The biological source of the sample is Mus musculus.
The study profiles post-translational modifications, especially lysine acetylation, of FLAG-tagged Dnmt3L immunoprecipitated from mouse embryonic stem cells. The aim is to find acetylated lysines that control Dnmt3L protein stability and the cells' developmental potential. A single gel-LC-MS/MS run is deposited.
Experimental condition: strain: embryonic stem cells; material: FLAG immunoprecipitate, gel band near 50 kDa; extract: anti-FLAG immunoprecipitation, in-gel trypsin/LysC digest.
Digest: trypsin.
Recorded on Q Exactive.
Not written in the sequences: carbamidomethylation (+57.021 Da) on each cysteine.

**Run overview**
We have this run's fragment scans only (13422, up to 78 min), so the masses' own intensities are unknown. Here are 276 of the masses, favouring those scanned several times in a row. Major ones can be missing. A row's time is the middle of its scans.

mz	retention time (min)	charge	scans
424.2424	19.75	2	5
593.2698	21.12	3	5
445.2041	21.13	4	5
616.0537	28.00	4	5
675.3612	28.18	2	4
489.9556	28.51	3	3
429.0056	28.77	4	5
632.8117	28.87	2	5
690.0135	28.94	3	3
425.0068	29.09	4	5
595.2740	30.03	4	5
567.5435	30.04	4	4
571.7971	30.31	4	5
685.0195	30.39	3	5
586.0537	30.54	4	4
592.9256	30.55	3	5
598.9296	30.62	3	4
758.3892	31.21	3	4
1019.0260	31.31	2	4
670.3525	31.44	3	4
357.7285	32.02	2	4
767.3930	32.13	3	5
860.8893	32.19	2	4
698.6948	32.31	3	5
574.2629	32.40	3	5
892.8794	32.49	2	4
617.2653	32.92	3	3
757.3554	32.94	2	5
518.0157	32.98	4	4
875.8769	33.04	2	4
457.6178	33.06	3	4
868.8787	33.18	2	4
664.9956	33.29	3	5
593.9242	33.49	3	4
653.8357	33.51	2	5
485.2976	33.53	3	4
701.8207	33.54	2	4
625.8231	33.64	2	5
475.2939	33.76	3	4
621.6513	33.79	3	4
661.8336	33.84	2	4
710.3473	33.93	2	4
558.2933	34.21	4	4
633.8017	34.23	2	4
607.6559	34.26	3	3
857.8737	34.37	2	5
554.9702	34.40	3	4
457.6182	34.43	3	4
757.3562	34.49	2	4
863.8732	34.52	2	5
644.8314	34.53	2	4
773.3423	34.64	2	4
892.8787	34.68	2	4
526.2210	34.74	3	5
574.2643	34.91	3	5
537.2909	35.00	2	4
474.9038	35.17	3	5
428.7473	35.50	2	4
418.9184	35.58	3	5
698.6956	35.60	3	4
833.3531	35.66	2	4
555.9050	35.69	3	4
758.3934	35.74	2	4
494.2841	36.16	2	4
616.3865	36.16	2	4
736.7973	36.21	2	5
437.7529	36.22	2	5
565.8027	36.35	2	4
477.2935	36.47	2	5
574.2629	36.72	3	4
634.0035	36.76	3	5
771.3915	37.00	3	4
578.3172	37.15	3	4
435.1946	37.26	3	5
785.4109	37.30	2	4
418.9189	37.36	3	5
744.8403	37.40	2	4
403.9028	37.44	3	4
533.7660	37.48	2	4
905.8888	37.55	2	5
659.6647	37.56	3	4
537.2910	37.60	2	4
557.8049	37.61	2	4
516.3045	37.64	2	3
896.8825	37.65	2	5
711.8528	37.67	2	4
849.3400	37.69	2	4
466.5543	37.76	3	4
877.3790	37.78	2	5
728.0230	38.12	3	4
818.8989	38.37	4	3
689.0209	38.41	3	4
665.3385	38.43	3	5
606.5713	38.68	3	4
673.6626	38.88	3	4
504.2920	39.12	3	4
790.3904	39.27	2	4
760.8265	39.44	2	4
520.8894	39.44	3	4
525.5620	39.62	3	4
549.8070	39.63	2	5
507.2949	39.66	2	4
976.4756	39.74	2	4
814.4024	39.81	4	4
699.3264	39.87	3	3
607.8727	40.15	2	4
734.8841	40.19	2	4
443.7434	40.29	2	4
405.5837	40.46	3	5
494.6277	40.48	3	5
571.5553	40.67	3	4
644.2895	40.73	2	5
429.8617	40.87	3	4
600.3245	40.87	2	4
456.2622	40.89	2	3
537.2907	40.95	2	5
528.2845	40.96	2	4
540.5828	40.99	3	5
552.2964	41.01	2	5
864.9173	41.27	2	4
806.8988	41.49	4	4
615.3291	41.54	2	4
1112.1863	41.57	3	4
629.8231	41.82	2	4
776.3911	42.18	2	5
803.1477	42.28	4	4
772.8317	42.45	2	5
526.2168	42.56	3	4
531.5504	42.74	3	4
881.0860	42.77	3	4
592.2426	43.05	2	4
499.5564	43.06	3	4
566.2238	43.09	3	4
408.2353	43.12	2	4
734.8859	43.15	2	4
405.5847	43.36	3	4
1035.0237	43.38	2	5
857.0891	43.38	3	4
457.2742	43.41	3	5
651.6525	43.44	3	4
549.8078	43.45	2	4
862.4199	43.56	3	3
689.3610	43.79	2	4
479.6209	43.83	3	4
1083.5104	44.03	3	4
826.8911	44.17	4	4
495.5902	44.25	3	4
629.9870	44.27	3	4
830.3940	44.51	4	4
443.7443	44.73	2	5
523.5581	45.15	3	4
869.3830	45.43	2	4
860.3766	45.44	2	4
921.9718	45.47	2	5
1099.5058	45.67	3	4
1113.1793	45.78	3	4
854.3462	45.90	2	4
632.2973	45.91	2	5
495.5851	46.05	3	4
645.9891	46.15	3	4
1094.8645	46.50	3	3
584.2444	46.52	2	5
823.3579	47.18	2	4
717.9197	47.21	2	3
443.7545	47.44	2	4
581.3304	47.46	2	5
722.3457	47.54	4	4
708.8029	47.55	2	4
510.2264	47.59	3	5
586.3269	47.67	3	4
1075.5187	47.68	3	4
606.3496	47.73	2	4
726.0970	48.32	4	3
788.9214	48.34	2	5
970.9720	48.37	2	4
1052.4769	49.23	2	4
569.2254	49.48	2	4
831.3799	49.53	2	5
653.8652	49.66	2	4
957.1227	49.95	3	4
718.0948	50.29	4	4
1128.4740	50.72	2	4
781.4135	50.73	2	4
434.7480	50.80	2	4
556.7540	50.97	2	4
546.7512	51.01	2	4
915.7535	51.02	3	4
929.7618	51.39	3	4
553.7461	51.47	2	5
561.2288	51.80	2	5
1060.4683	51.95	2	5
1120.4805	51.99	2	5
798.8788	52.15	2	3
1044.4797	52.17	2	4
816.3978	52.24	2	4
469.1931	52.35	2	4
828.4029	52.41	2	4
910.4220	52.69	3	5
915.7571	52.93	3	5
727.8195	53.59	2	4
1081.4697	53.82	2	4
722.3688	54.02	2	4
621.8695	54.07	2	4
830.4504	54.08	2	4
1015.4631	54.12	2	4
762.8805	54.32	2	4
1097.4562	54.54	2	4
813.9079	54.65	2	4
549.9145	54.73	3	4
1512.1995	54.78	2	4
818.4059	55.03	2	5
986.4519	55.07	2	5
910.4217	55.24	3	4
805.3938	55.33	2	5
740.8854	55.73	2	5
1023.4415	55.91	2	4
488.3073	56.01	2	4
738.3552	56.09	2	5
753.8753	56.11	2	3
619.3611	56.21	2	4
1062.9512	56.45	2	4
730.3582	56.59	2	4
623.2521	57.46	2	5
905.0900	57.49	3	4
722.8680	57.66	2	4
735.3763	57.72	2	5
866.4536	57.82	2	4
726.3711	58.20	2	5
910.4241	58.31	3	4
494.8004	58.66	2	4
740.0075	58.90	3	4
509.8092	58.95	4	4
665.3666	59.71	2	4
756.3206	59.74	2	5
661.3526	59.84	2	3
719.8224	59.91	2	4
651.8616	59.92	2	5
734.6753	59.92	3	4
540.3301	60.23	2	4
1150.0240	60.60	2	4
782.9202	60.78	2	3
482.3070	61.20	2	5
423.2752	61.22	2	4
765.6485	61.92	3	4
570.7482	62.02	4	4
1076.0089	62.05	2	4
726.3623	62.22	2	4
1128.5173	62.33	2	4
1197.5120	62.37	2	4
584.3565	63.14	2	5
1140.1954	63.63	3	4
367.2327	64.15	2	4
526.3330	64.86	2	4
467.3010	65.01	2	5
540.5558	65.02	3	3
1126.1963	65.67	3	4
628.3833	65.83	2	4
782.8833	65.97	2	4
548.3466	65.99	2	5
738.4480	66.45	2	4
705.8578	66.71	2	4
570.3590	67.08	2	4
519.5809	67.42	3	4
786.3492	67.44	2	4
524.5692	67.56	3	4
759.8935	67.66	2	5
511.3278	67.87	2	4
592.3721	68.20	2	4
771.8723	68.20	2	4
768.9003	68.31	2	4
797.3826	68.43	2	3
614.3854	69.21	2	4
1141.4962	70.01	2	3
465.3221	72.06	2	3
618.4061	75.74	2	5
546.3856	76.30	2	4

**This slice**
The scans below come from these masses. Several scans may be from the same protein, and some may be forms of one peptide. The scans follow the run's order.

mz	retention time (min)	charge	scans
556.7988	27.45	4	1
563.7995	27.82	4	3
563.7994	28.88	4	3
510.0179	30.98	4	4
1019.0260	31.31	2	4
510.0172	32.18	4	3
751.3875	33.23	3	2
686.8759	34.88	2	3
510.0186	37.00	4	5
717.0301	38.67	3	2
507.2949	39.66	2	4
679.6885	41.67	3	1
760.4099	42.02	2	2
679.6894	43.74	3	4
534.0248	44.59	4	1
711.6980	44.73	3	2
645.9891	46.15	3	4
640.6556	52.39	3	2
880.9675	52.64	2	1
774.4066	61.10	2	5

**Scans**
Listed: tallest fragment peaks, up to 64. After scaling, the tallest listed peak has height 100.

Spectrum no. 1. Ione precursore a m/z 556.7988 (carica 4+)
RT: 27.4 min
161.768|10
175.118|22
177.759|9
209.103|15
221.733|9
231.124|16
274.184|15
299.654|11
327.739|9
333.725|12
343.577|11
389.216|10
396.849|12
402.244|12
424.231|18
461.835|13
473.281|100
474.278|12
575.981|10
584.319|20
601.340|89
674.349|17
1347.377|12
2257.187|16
Interpreted peaks:
ion	m/z
y1	175.118
y2	274.184
y3	402.244
y4	473.281
y5	601.340
b4	424.231
b12^2	674.349
y5-NH3	584.319
internal HA	209.103
Candidate sequences:
- SKHAPLTPKEEEYLQAQVR | 90%

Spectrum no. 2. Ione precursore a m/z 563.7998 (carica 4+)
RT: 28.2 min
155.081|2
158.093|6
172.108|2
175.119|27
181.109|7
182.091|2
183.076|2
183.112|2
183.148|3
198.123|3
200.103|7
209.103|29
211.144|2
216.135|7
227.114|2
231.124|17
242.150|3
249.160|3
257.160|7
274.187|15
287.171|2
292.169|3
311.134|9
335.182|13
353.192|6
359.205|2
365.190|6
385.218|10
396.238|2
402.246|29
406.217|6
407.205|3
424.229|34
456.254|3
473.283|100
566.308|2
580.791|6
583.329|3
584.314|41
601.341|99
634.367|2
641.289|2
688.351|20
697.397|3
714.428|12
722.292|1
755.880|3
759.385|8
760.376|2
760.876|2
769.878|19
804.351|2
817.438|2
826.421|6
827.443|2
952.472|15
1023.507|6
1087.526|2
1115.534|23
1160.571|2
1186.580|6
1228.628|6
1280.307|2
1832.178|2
Compared with scan 1, this peptide measures about 28.00 Da heavier. Recurring here: that scan's b4, y1, y2, y3, y4 and y5. Shifted by that mass, divided by the ion's charge: scan 1's b12^2 to 688.351.
Interpreted peaks:
ion	m/z
y1	175.119
y2	274.187
y3	402.246
y4	473.283
y5	601.341
y6	714.428
y12^2	759.385
b2	216.135
b3	353.192
b4	424.229
b6	634.367
b12^2	688.351
b13^2	769.878
b14^2	826.421
y1-NH3	158.093
y2-NH3	257.160
y3-NH3	385.218
y4-NH3	456.254
y5-NH3	584.314
y6-NH3	697.397
b2-H2O	198.123
b3-H2O	335.182
b4-H2O	406.217
b4-NH3	407.205
b7-H2O^2	359.205
b11-H2O	1228.628
b13-H2O^2	760.876
a4	396.238
internal QA-CO	172.108
internal HA-CO	181.109
internal PL-CO	183.148
internal QA	200.103
internal HA	209.103
internal PL	211.144
internal LQ	242.150
Candidate sequences:
- SKHAPLTPK[Formyl]EEEYLQAQVR | 80%

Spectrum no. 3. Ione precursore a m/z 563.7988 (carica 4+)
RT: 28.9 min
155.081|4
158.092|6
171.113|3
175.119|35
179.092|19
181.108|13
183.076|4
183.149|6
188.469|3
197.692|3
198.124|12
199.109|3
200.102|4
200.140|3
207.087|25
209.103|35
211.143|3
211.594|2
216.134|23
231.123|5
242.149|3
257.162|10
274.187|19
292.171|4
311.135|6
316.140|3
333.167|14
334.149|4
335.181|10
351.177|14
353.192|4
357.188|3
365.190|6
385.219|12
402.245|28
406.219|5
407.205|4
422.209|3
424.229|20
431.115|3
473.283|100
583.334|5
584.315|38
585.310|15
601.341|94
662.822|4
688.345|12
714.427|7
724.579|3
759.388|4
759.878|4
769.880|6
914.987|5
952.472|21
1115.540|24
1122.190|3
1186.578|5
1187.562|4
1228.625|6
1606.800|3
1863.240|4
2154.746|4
Relative to scan 1, the neutral mass is about 28.00 Da heavier. Recurring here: scan 1's b4, y1, y2, y3, y4 and y5. Moved by the same mass, divided by the ion's charge: that scan's b12^2 to 688.345.
Interpreted peaks:
ion	m/z
y1	175.119
y2	274.187
y3	402.245
y4	473.283
y5	601.341
y6	714.427
y12^2	759.388
b2	216.134
b3	353.192
b4	424.229
b12^2	688.345
b13^2	769.880
y1-NH3	158.092
y2-NH3	257.162
y3-NH3	385.219
y5-NH3	584.315
b2-H2O	198.124
b2-NH3	199.109
b3-H2O	335.181
b4-H2O	406.219
b4-NH3	407.205
b11-H2O	1228.625
internal HA-CO	181.108
internal PL-CO	183.149
internal QA	200.102
internal HA	209.103
internal PL	211.143
internal LQ	242.149
Candidate sequences:
- SKHAPLTPK[Formyl]EEEYLQAQVR | 55%
- SKHAPLT[Formyl]PKEEEYLQAQVR | 20%

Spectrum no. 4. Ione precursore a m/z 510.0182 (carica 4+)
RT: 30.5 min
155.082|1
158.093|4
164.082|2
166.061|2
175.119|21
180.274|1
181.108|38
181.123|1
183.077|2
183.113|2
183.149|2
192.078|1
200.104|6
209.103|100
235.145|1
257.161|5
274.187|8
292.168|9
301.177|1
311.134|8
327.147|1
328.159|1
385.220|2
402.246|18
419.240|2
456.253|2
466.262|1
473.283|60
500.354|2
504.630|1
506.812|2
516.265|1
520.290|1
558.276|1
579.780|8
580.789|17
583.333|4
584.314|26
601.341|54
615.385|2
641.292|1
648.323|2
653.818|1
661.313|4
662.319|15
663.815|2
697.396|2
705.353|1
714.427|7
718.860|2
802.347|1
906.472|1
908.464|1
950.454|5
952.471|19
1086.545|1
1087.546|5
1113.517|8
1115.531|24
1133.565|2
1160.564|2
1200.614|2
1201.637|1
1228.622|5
Against scan 1, this peptide measures about 187.12 Da lighter. Shared peaks include scan 1's y1, y2, y3, y4 and y5. Shifted by that mass, divided by the ion's charge: scan 1's b12^2 to 580.789 (b10^2 here).
Interpreted peaks:
ion	m/z
y1	175.119
y2	274.187
y3	402.246
y4	473.283
y5	601.341
y5^2	301.177
y6	714.427
b2	209.103
b4	419.240
b5	520.290
b9^2	516.265
b10	1160.564
b10^2	580.789
b11^2	662.319
b12^2	718.860
y1-NH3	158.093
y2-NH3	257.161
y3-NH3	385.220
y4-NH3	456.253
y5-NH3	584.314
y6-NH3	697.396
y15-NH3^2	906.472
a2	181.108
internal QA	200.104
Candidate sequences:
- HAPLTPK[Formyl]EEEYLQAQVR | 60%
- HAPLT[Formyl]PKEEEYLQAQVR | 15%

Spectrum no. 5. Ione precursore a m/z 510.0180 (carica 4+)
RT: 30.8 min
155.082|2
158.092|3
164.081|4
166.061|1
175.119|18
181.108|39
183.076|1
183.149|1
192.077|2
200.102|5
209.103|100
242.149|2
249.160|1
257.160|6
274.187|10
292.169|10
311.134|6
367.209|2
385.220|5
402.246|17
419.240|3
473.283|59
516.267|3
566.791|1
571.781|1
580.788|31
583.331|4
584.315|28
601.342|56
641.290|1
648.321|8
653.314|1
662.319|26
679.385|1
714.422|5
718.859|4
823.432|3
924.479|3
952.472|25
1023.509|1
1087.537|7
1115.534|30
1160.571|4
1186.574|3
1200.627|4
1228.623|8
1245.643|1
Compared with scan 1, the neutral mass is about 187.12 Da lighter. The peaks in common include scan 1's y1, y2, y3, y4 and y5. Moved by the same mass, divided by the ion's charge: that scan's b12^2 to 580.788 (b10^2 here).
Interpreted peaks:
ion	m/z
y1	175.119
y2	274.187
y3	402.246
y4	473.283
y5	601.342
y6	714.422
b2	209.103
b4	419.240
b9^2	516.267
b10^2	580.788
b11^2	662.319
b12^2	718.859
y1-NH3	158.092
y2-NH3	257.160
y3-NH3	385.220
y5-NH3	584.315
b10-H2O^2	571.781
b11-H2O^2	653.314
a2	181.108
internal QA	200.102
internal LQ	242.149
Candidate sequences:
- HAPLT[Formyl]PKEEEYLQAQVR | 75%
- HAPLTPK[Formyl]EEEYLQAQVR | 10%

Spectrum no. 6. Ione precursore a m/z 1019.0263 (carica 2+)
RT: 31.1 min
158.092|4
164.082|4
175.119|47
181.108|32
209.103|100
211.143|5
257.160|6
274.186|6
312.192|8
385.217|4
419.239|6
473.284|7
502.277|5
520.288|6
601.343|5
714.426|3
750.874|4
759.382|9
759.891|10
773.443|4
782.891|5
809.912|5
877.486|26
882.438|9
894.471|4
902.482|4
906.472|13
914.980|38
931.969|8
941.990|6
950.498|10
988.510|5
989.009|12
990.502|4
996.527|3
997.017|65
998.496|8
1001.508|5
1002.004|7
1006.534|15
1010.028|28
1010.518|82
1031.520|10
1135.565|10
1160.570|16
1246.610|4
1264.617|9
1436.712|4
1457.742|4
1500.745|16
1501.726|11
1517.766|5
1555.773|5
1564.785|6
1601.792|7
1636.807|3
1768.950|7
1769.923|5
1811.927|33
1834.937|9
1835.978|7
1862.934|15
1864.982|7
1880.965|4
Interpreted peaks:
ion	m/z
y1	175.119
y2	274.186
y4	473.284
y5	601.343
y6	714.426
y7	877.486
y8	1006.534
y9	1135.565
y10	1264.617
y12	1517.766
y12^2	759.382
y13^2	809.912
y15^2	914.980
y16^2	950.498
b2	209.103
b4	419.239
b5	520.288
b7	773.443
b8	902.482
b9	1031.520
b10	1160.570
b12	1436.712
b13	1564.785
b13^2	782.891
b15^2	882.438
b16	1862.934
b16^2	931.969
y1-NH3	158.092
y2-NH3	257.160
y3-NH3	385.217
y8-H2O	988.510
y10-H2O	1246.610
y12-NH3	1500.745
y12-NH3^2	750.874
y13-NH3	1601.792
y15-NH3	1811.927
y15-NH3^2	906.472
y16-NH3^2	941.990
b5-H2O	502.277
a2	181.108
a16	1834.937
p-H2O^2	1010.028
p-NH3^2	1010.518
internal PL	211.143
internal PLT	312.192
Candidate sequences:
- HAPLTPK[Formyl]EEEYLQAQVR | 25%

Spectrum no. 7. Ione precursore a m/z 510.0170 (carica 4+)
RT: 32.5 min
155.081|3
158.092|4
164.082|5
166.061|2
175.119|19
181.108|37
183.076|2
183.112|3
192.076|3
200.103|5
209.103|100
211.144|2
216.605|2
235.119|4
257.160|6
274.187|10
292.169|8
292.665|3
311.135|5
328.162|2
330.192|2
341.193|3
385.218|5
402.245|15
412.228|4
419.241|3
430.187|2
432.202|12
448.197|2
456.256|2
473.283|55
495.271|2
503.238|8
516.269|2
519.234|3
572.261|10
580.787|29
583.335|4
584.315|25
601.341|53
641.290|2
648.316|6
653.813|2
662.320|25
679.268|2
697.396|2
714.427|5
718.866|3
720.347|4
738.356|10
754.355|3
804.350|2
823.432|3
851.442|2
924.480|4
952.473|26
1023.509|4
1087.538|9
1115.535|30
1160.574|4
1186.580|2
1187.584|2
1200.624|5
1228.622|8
Against scan 1, this peptide measures about 187.13 Da lighter. Shared peaks include scan 1's y1, y2, y3, y4 and y5. Moved by the same mass, divided by the ion's charge: scan 1's b12^2 to 580.787 (b10^2 here).
Interpreted peaks:
ion	m/z
y1	175.119
y2	274.187
y3	402.245
y4	473.283
y5	601.341
y6	714.427
b2	209.103
b4	419.241
b9^2	516.269
b10	1160.574
b10^2	580.787
b11^2	662.320
b12^2	718.866
y1-NH3	158.092
y2-NH3	257.160
y3-NH3	385.218
y4-NH3	456.256
y5-NH3	584.315
y5-NH3^2	292.665
y6-NH3	697.396
b10-NH3^2	572.261
b11-NH3^2	653.813
a2	181.108
internal QA	200.103
internal PL	211.144
internal QAQ	328.162
Candidate sequences:
- HAPLT[Formyl]PKEEEYLQAQVR | 65%
- HAPLTPK[Formyl]EEEYLQAQVR | 15%

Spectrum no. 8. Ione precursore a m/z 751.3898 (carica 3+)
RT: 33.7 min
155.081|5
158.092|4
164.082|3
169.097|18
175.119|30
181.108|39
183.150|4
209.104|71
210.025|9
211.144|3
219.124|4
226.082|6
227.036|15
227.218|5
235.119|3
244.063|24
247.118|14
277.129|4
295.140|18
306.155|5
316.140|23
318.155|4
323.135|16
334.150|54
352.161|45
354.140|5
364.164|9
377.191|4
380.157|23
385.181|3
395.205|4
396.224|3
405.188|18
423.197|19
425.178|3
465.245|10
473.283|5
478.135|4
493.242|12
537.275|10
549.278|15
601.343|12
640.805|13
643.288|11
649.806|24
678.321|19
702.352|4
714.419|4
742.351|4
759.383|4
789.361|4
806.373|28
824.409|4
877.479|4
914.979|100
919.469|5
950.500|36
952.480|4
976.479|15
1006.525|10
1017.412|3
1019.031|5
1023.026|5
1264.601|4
Against scan 1, the neutral mass is about 27.98 Da heavier. The peaks in common include that scan's y1, y4 and y5.
Interpreted peaks:
ion	m/z
y1	175.119
y4	473.283
y5	601.343
y6	714.419
y7	877.479
y8	1006.525
y10	1264.601
y12^2	759.383
y15^2	914.979
y16^2	950.500
y17^2	1019.031
y1-NH3	158.092
y11-NH3^2	702.352
internal HAP	306.155
Candidate sequences:
- SKHAPLTPK[Formyl]EEEYLQAQVR | 50%
- SKHAPLT[Formyl]PKEEEYLQAQVR | 15%

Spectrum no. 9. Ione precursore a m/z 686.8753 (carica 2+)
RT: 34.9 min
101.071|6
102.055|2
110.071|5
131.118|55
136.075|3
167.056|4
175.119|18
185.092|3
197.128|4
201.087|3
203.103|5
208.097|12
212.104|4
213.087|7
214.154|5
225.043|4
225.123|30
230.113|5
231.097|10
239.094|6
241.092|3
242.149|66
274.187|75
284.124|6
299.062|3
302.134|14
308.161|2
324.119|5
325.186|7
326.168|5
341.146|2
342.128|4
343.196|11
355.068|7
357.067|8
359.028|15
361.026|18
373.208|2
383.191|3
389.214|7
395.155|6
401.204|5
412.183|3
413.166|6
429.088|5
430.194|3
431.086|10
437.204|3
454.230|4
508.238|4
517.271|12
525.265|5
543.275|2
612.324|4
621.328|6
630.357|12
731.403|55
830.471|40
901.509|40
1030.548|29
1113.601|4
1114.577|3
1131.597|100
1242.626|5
Interpreted peaks:
ion	m/z
y1	175.119
y2	274.187
y3	389.214
y4	517.271
y5	630.357
y6	731.403
y7	830.471
y8	901.509
y9	1030.548
y10	1131.597
b2	242.149
b3	343.196
b5	543.275
y10-NH3	1114.577
y11-NH3	1242.626
y11-H2O^2	621.328
b2-NH3	225.123
b3-H2O	325.186
b3-NH3	326.168
b4-H2O	454.230
b5-H2O	525.265
a2	214.154
internal EA	201.087
internal TE-CO	203.103
internal QT-H2O	212.104
internal TE-H2O	213.087
internal QT	230.113
internal TE	231.097
internal TEA-H2O	284.124
internal TEA	302.134
internal TEAV	401.204
internal QTEA	430.194
immonium Q	101.071
immonium E	102.055
Candidate sequences:
- LQTEAVTLQDVR | 99%

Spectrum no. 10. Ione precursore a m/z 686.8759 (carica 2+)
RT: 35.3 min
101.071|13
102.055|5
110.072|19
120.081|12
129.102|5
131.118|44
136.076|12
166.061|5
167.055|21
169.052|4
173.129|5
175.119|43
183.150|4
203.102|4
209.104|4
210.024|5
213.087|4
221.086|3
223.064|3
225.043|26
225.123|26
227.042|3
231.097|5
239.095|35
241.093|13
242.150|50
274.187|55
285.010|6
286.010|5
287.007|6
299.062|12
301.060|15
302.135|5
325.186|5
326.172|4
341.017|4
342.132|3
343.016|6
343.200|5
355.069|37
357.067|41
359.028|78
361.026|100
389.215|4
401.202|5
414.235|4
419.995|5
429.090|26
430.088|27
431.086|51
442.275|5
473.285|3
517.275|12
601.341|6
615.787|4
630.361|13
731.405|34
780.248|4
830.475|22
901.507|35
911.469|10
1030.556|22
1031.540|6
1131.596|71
Same precursor as scan 9 and at about the same time. The peaks in common include scan 9's y3, y4, y5, y6, y7, y8, y9 and y10.
Interpreted peaks:
ion	m/z
y1	175.119
y2	274.187
y3	389.215
y4	517.275
y5	630.361
y6	731.405
y7	830.475
y8	901.507
y9	1030.556
y10	1131.596
b2	242.150
b3	343.200
b2-NH3	225.123
b3-H2O	325.186
b3-NH3	326.172
internal TEA	302.135
internal TEAV	401.202
immonium Q	101.071
immonium E	102.055
Candidate sequences:
- LQTEAVTLQDVR | 99%

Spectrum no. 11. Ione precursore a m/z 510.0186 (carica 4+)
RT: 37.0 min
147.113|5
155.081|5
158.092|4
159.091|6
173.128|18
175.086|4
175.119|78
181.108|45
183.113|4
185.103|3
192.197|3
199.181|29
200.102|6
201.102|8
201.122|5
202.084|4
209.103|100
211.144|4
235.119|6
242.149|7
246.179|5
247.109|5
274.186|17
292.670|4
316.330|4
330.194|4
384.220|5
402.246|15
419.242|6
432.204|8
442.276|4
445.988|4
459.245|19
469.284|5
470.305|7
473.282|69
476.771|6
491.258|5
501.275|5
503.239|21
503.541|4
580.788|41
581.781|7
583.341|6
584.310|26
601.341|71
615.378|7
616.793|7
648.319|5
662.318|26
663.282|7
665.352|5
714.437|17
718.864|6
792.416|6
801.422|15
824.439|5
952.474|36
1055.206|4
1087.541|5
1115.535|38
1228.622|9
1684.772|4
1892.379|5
Compared with scan 1, the neutral mass is about 187.12 Da lighter. Shared peaks include scan 1's y1, y2, y3, y4 and y5. Moved by the same mass, divided by the ion's charge: that scan's b12^2 to 580.788 (b10^2 here).
Interpreted peaks:
ion	m/z
y1	175.119
y2	274.186
y3	402.246
y4	473.282
y5	601.341
y6	714.437
b2	209.103
b4	419.242
b10^2	580.788
b11^2	662.318
b12^2	718.864
y1-NH3	158.092
y5-NH3	584.310
b4-H2O^2	201.122
a2	181.108
internal QA	200.102
internal PL	211.144
internal LQ	242.149
Candidate sequences:
- HAPLT[Formyl]PKEEEYLQAQVR | 70%
- HAPLTPK[Formyl]EEEYLQAQVR | 15%

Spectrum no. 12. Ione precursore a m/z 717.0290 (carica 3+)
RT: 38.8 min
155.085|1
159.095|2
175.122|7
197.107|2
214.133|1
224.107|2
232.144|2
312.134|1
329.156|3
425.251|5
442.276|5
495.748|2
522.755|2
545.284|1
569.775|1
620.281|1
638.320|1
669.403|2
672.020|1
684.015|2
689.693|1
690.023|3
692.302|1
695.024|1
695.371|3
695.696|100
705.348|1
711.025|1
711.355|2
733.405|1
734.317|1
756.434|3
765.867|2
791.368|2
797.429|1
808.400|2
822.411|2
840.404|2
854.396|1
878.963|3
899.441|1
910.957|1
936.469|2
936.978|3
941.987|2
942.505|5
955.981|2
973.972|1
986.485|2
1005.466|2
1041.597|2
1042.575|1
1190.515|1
Interpreted peaks: no assignments
Candidate sequences: no peptide assigned

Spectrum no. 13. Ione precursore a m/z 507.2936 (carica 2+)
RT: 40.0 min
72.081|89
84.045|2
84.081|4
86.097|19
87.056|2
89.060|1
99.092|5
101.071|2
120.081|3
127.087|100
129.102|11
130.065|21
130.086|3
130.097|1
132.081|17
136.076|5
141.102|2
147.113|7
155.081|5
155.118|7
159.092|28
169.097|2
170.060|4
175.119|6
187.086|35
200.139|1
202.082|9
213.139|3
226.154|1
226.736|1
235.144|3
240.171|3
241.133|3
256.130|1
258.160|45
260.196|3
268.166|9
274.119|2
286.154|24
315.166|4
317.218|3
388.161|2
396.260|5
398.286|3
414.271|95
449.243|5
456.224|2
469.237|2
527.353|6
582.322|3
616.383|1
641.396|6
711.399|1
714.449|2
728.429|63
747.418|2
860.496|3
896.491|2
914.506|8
Interpreted peaks:
ion	m/z
y1	147.113
y2	260.196
y3	317.218
y4	414.271
y5	527.353
y6	641.396
y7	728.429
y8	914.506
b2	286.154
y1-H2O	129.102
y1-NH3	130.086
y4-H2O	396.260
y7-NH3	711.399
y8-H2O	896.491
y8-NH3^2	449.243
a2	258.160
internal PG-CO	127.087
internal PG	155.081
internal SN	202.082
internal IPG	268.166
internal WS	274.119
internal SNI	315.166
internal WSN	388.161
immonium V	72.081
immonium K-NH3	84.081
immonium L/I	86.097
immonium N	87.056
immonium W	159.092
Candidate sequences:
- VWSNIPGLK | 99%

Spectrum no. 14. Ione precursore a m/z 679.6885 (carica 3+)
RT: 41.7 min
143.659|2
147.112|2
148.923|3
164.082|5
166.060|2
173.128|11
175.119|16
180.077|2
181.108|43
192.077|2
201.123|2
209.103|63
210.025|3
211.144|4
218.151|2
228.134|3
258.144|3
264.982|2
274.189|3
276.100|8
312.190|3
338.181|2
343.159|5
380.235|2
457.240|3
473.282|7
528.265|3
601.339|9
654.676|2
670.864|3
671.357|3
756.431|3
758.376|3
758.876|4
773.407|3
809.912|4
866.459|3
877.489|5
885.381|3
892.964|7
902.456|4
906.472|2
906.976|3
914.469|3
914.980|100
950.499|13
Compared with scan 1, the neutral mass is about 187.12 Da lighter. The peaks in common include that scan's y1, y2, y4 and y5.
Interpreted peaks:
ion	m/z
y1	175.119
y2	274.189
y4	473.282
y5	601.339
y7	877.489
y13^2	809.912
y14^2	866.459
y15^2	914.980
y16^2	950.499
b2	209.103
b8	902.456
y15-NH3^2	906.472
a2	181.108
internal PL	211.144
internal QV	228.134
internal KE	258.144
y15-NH3^2 13C	906.976
Candidate sequences:
- HAPLT[Formyl]PKEEEYLQAQVR | 80%

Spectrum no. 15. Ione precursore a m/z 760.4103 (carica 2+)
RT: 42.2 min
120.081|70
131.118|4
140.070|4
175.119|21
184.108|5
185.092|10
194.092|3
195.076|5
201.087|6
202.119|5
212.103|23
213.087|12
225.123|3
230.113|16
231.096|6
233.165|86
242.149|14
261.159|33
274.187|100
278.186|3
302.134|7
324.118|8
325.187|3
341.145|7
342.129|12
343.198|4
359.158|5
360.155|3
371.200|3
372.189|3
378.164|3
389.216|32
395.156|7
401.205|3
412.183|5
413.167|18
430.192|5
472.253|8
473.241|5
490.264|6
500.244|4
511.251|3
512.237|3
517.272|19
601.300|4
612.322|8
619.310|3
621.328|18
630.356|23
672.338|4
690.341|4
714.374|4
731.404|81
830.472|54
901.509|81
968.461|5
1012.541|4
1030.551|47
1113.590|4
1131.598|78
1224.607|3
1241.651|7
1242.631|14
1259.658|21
Relative to scan 10, this peptide measures about 147.07 Da heavier. Shared peaks include scan 10's y1, y2, y4, y5, y6, y7, y8 and y9. Moved by the same mass: that scan's b2 to 389.216 (b3 here), b3 to 490.264 (b4 here).
Interpreted peaks:
ion	m/z
y1	175.119
y2	274.187
y4	517.272
y5	630.356
y6	731.404
y7	830.472
y8	901.509
y9	1030.551
y11	1259.658
b2	261.159
b3	389.216
b4	490.264
b5	619.310
b6	690.341
b10	1131.598
y3-H2O	371.200
y4-NH3	500.244
y6-NH3	714.374
y9-H2O	1012.541
y11-H2O	1241.651
y11-NH3	1242.631
y11-H2O^2	621.328
b3-NH3	372.189
b4-H2O	472.253
b4-NH3	473.241
b5-H2O	601.300
b6-H2O	672.338
b10-H2O	1113.590
a2	233.165
internal EA	201.087
internal QT-CO	202.119
internal QT-H2O	212.103
internal TE-H2O	213.087
internal QT	230.113
internal TE	231.096
internal LQ	242.149
internal TEA	302.134
internal LQT-H2O	325.187
internal QTE-H2O	341.145
internal LQT	343.198
internal QTE	359.158
internal TEAV	401.205
internal QTEA	430.192
immonium F	120.081
Candidate sequences:
- FLQTEAVTLQDVR | 99%

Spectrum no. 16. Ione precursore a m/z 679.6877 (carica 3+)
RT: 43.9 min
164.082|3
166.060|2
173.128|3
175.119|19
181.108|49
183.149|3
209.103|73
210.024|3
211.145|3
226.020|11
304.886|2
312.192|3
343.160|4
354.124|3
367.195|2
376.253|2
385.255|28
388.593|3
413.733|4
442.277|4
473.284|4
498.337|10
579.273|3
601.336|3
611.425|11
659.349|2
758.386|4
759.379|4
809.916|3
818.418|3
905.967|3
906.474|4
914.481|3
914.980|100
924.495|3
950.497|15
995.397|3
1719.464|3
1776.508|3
Interpreted peaks:
ion	m/z
y1	175.119
y4	473.284
y5	601.336
y13^2	809.916
y15^2	914.980
y16^2	950.497
b2	209.103
b14^2	818.418
y15-H2O^2	905.967
y15-NH3^2	906.474
a2	181.108
internal PL-CO	183.149
internal PL	211.145
Candidate sequences:
- HAPLT[Formyl]PKEEEYLQAQVR | 40%

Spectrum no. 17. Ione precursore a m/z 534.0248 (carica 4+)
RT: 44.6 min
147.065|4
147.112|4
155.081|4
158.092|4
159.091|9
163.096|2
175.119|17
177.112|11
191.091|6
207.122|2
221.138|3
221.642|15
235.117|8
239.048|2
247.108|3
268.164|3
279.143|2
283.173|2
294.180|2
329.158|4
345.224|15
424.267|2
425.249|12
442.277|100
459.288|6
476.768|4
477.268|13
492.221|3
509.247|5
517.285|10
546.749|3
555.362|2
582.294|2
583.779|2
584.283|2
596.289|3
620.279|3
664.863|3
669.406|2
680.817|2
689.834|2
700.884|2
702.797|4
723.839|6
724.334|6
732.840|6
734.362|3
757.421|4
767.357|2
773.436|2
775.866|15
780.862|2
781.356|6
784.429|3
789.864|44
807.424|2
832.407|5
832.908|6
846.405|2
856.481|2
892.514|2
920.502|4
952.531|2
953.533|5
Interpreted peaks: no assignments
Candidate sequences: not identified

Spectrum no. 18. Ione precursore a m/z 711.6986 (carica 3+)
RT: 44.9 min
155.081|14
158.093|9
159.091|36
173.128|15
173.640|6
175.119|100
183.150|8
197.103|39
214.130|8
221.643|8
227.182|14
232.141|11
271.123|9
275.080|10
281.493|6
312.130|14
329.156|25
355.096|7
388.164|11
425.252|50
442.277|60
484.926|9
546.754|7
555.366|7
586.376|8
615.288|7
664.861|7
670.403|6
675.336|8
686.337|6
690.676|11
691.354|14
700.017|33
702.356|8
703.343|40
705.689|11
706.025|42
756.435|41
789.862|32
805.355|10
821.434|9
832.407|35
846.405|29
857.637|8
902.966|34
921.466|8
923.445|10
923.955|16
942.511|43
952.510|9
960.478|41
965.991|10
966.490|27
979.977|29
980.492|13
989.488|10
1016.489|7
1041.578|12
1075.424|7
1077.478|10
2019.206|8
Interpreted peaks: no assignments
Candidate sequences: none found

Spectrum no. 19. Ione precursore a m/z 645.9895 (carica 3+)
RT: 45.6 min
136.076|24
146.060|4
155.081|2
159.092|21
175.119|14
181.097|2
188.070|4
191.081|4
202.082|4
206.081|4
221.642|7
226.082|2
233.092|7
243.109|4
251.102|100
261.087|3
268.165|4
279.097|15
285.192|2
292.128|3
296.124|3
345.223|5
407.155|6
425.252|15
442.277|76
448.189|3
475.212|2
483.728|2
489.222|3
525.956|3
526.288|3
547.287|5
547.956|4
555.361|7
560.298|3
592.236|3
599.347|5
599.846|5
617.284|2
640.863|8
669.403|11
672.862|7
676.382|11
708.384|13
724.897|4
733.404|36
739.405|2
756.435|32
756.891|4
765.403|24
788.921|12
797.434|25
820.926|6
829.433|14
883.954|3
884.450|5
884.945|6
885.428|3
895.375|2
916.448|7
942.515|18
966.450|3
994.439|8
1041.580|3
Interpreted peaks: no assignments
Candidate sequences: unidentified

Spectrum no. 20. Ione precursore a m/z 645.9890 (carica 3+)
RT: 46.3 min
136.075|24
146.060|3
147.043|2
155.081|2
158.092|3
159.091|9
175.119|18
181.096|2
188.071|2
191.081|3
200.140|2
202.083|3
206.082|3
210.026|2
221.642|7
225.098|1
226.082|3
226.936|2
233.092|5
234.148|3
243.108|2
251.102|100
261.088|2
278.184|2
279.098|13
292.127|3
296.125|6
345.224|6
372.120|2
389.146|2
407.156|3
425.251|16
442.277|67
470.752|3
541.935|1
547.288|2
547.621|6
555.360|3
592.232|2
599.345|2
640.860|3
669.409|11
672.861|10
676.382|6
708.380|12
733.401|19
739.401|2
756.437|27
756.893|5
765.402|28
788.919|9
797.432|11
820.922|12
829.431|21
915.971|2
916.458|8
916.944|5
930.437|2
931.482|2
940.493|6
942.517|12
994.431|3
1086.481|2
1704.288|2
Interpreted peaks: no assignments
Candidate sequences: no confident match

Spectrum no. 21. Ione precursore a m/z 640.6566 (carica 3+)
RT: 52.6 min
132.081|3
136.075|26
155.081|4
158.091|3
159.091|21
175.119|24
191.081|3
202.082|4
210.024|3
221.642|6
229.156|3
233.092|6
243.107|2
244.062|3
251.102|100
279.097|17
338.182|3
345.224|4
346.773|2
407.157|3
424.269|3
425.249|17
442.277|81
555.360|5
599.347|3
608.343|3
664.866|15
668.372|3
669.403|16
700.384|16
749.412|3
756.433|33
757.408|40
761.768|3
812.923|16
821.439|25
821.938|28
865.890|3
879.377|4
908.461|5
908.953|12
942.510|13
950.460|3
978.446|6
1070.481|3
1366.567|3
Interpreted peaks: no assignments
Candidate sequences: unidentified

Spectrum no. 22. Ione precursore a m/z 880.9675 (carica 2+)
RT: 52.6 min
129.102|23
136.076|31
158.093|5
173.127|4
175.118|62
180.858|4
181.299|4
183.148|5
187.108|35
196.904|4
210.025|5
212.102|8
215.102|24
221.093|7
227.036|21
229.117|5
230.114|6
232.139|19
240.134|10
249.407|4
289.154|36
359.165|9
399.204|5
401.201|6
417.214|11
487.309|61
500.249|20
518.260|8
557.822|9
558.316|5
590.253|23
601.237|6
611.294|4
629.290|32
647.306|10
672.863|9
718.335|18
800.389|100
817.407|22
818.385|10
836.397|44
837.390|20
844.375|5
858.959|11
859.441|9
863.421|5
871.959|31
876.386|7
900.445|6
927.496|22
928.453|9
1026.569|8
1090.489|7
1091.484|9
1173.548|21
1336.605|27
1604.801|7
Interpreted peaks:
ion	m/z
y1	175.118
y2	232.139
y4	487.309
y10^2	557.822
y12^2	672.863
b2	289.154
b3	417.214
b4	518.260
b5	647.306
b6	718.335
b7	817.407
y1-NH3	158.093
y8-NH3	927.496
y9-NH3	1026.569
b3-H2O	399.204
b4-H2O	500.249
b5-H2O	629.290
b8-H2O	900.445
p-H2O^2	871.959
internal DV-CO	187.108
internal QT-H2O	212.102
internal DV	215.102
internal QT	230.114
internal TEAV	401.201
Candidate sequences:
- [Formyl]-FLQTEAVTLQDVRGR | 85%

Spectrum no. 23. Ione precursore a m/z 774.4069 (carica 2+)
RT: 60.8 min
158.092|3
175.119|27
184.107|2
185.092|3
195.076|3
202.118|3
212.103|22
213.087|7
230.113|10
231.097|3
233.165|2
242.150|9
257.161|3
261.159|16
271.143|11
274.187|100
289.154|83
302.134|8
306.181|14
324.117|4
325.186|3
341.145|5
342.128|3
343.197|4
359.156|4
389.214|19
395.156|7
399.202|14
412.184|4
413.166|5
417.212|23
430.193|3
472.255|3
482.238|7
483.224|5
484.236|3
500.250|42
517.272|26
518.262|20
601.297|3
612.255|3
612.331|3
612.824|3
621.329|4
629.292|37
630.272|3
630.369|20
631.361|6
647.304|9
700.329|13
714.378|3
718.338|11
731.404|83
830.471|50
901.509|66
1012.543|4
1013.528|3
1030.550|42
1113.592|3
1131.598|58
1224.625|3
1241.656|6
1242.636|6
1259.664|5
Relative to scan 15, the neutral mass is about 27.99 Da heavier. Shared peaks include scan 15's y1, y2, y4, y6, y7, y8, y9 and y11. Moved by the same mass: scan 15's b2 to 289.154, b3 to 417.212, b4 to 518.262, b5 to 647.304, b6 to 718.338.
Interpreted peaks:
ion	m/z
y1	175.119
y2	274.187
y3	389.214
y4	517.272
y6	731.404
y7	830.471
y8	901.509
y9	1030.550
y10	1131.598
y11	1259.664
b2	289.154
b3	417.212
b4	518.262
b5	647.304
b6	718.338
y1-NH3	158.092
y2-NH3	257.161
y6-NH3	714.378
y9-H2O	1012.543
y10-H2O	1113.592
y11-H2O	1241.656
y11-NH3	1242.636
y11-H2O^2	621.329
b2-H2O	271.143
b3-H2O	399.202
b4-H2O	500.250
b5-H2O	629.292
b5-NH3	630.272
b6-H2O	700.329
b9-H2O	1013.528
a2	261.159
internal QT-CO	202.118
internal QT-H2O	212.103
internal TE-H2O	213.087
internal QT	230.113
internal TE	231.097
internal LQ	242.150
internal TEA	302.134
internal LQT-H2O	325.186
internal QTE-H2O	341.145
internal LQT	343.197
internal QTE	359.156
internal QTEA	430.193
Candidate sequences:
- [Formyl]-FLQTEAVTLQDVR | 65%

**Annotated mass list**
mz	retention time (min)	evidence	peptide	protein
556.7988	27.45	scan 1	SKHAPLTPKEEEYLQAQVR	Dnmt3l
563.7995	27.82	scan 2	SKHAPLTPK[Formyl]EEEYLQAQVR (uncertain)	Dnmt3l, if the peptide is right
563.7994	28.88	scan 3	SKHAPLTPK[Formyl]EEEYLQAQVR (uncertain)	Dnmt3l, if the peptide is right
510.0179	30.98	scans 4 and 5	HAPLT[Formyl]PKEEEYLQAQVR (site uncertain)	Dnmt3l
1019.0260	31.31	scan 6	HAPLTPK[Formyl]EEEYLQAQVR (only a guess)	Dnmt3l, if the peptide is right
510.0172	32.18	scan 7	HAPLT[Formyl]PKEEEYLQAQVR (uncertain)	Dnmt3l, if the peptide is right
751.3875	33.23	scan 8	SKHAPLTPK[Formyl]EEEYLQAQVR (uncertain)	Dnmt3l, if the peptide is right
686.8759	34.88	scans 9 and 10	LQTEAVTLQDVR	Dnmt3l
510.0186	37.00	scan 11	HAPLT[Formyl]PKEEEYLQAQVR (site uncertain)	Dnmt3l
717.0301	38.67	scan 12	unassigned	-
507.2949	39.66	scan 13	VWSNIPGLK	Dnmt3l
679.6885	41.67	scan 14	HAPLT[Formyl]PKEEEYLQAQVR (uncertain)	Dnmt3l, if the peptide is right
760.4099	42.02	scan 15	FLQTEAVTLQDVR	Dnmt3l
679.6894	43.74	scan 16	HAPLT[Formyl]PKEEEYLQAQVR (only a guess)	Dnmt3l, if the peptide is right
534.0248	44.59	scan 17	unassigned	-
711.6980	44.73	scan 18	unassigned	-
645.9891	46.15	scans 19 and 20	unassigned	-
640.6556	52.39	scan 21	unassigned	-
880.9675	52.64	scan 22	[Formyl]-FLQTEAVTLQDVRGR	Dnmt3l
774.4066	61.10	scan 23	[Formyl]-FLQTEAVTLQDVR (uncertain)	Dnmt3l, if the peptide is right

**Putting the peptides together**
- Scans 1, 5, 9, 10, 11, 13, 15 and 22: 6 peptides of DNA (cytosine-5)-methyltransferase 3-like (Dnmt3l, Q9CWR8). These scans cover residues 337-351 and 359-386 of its 421 residues. Scans 2, 3, 4, 6, 7, 8, 14, 16 and 23 may belong here too.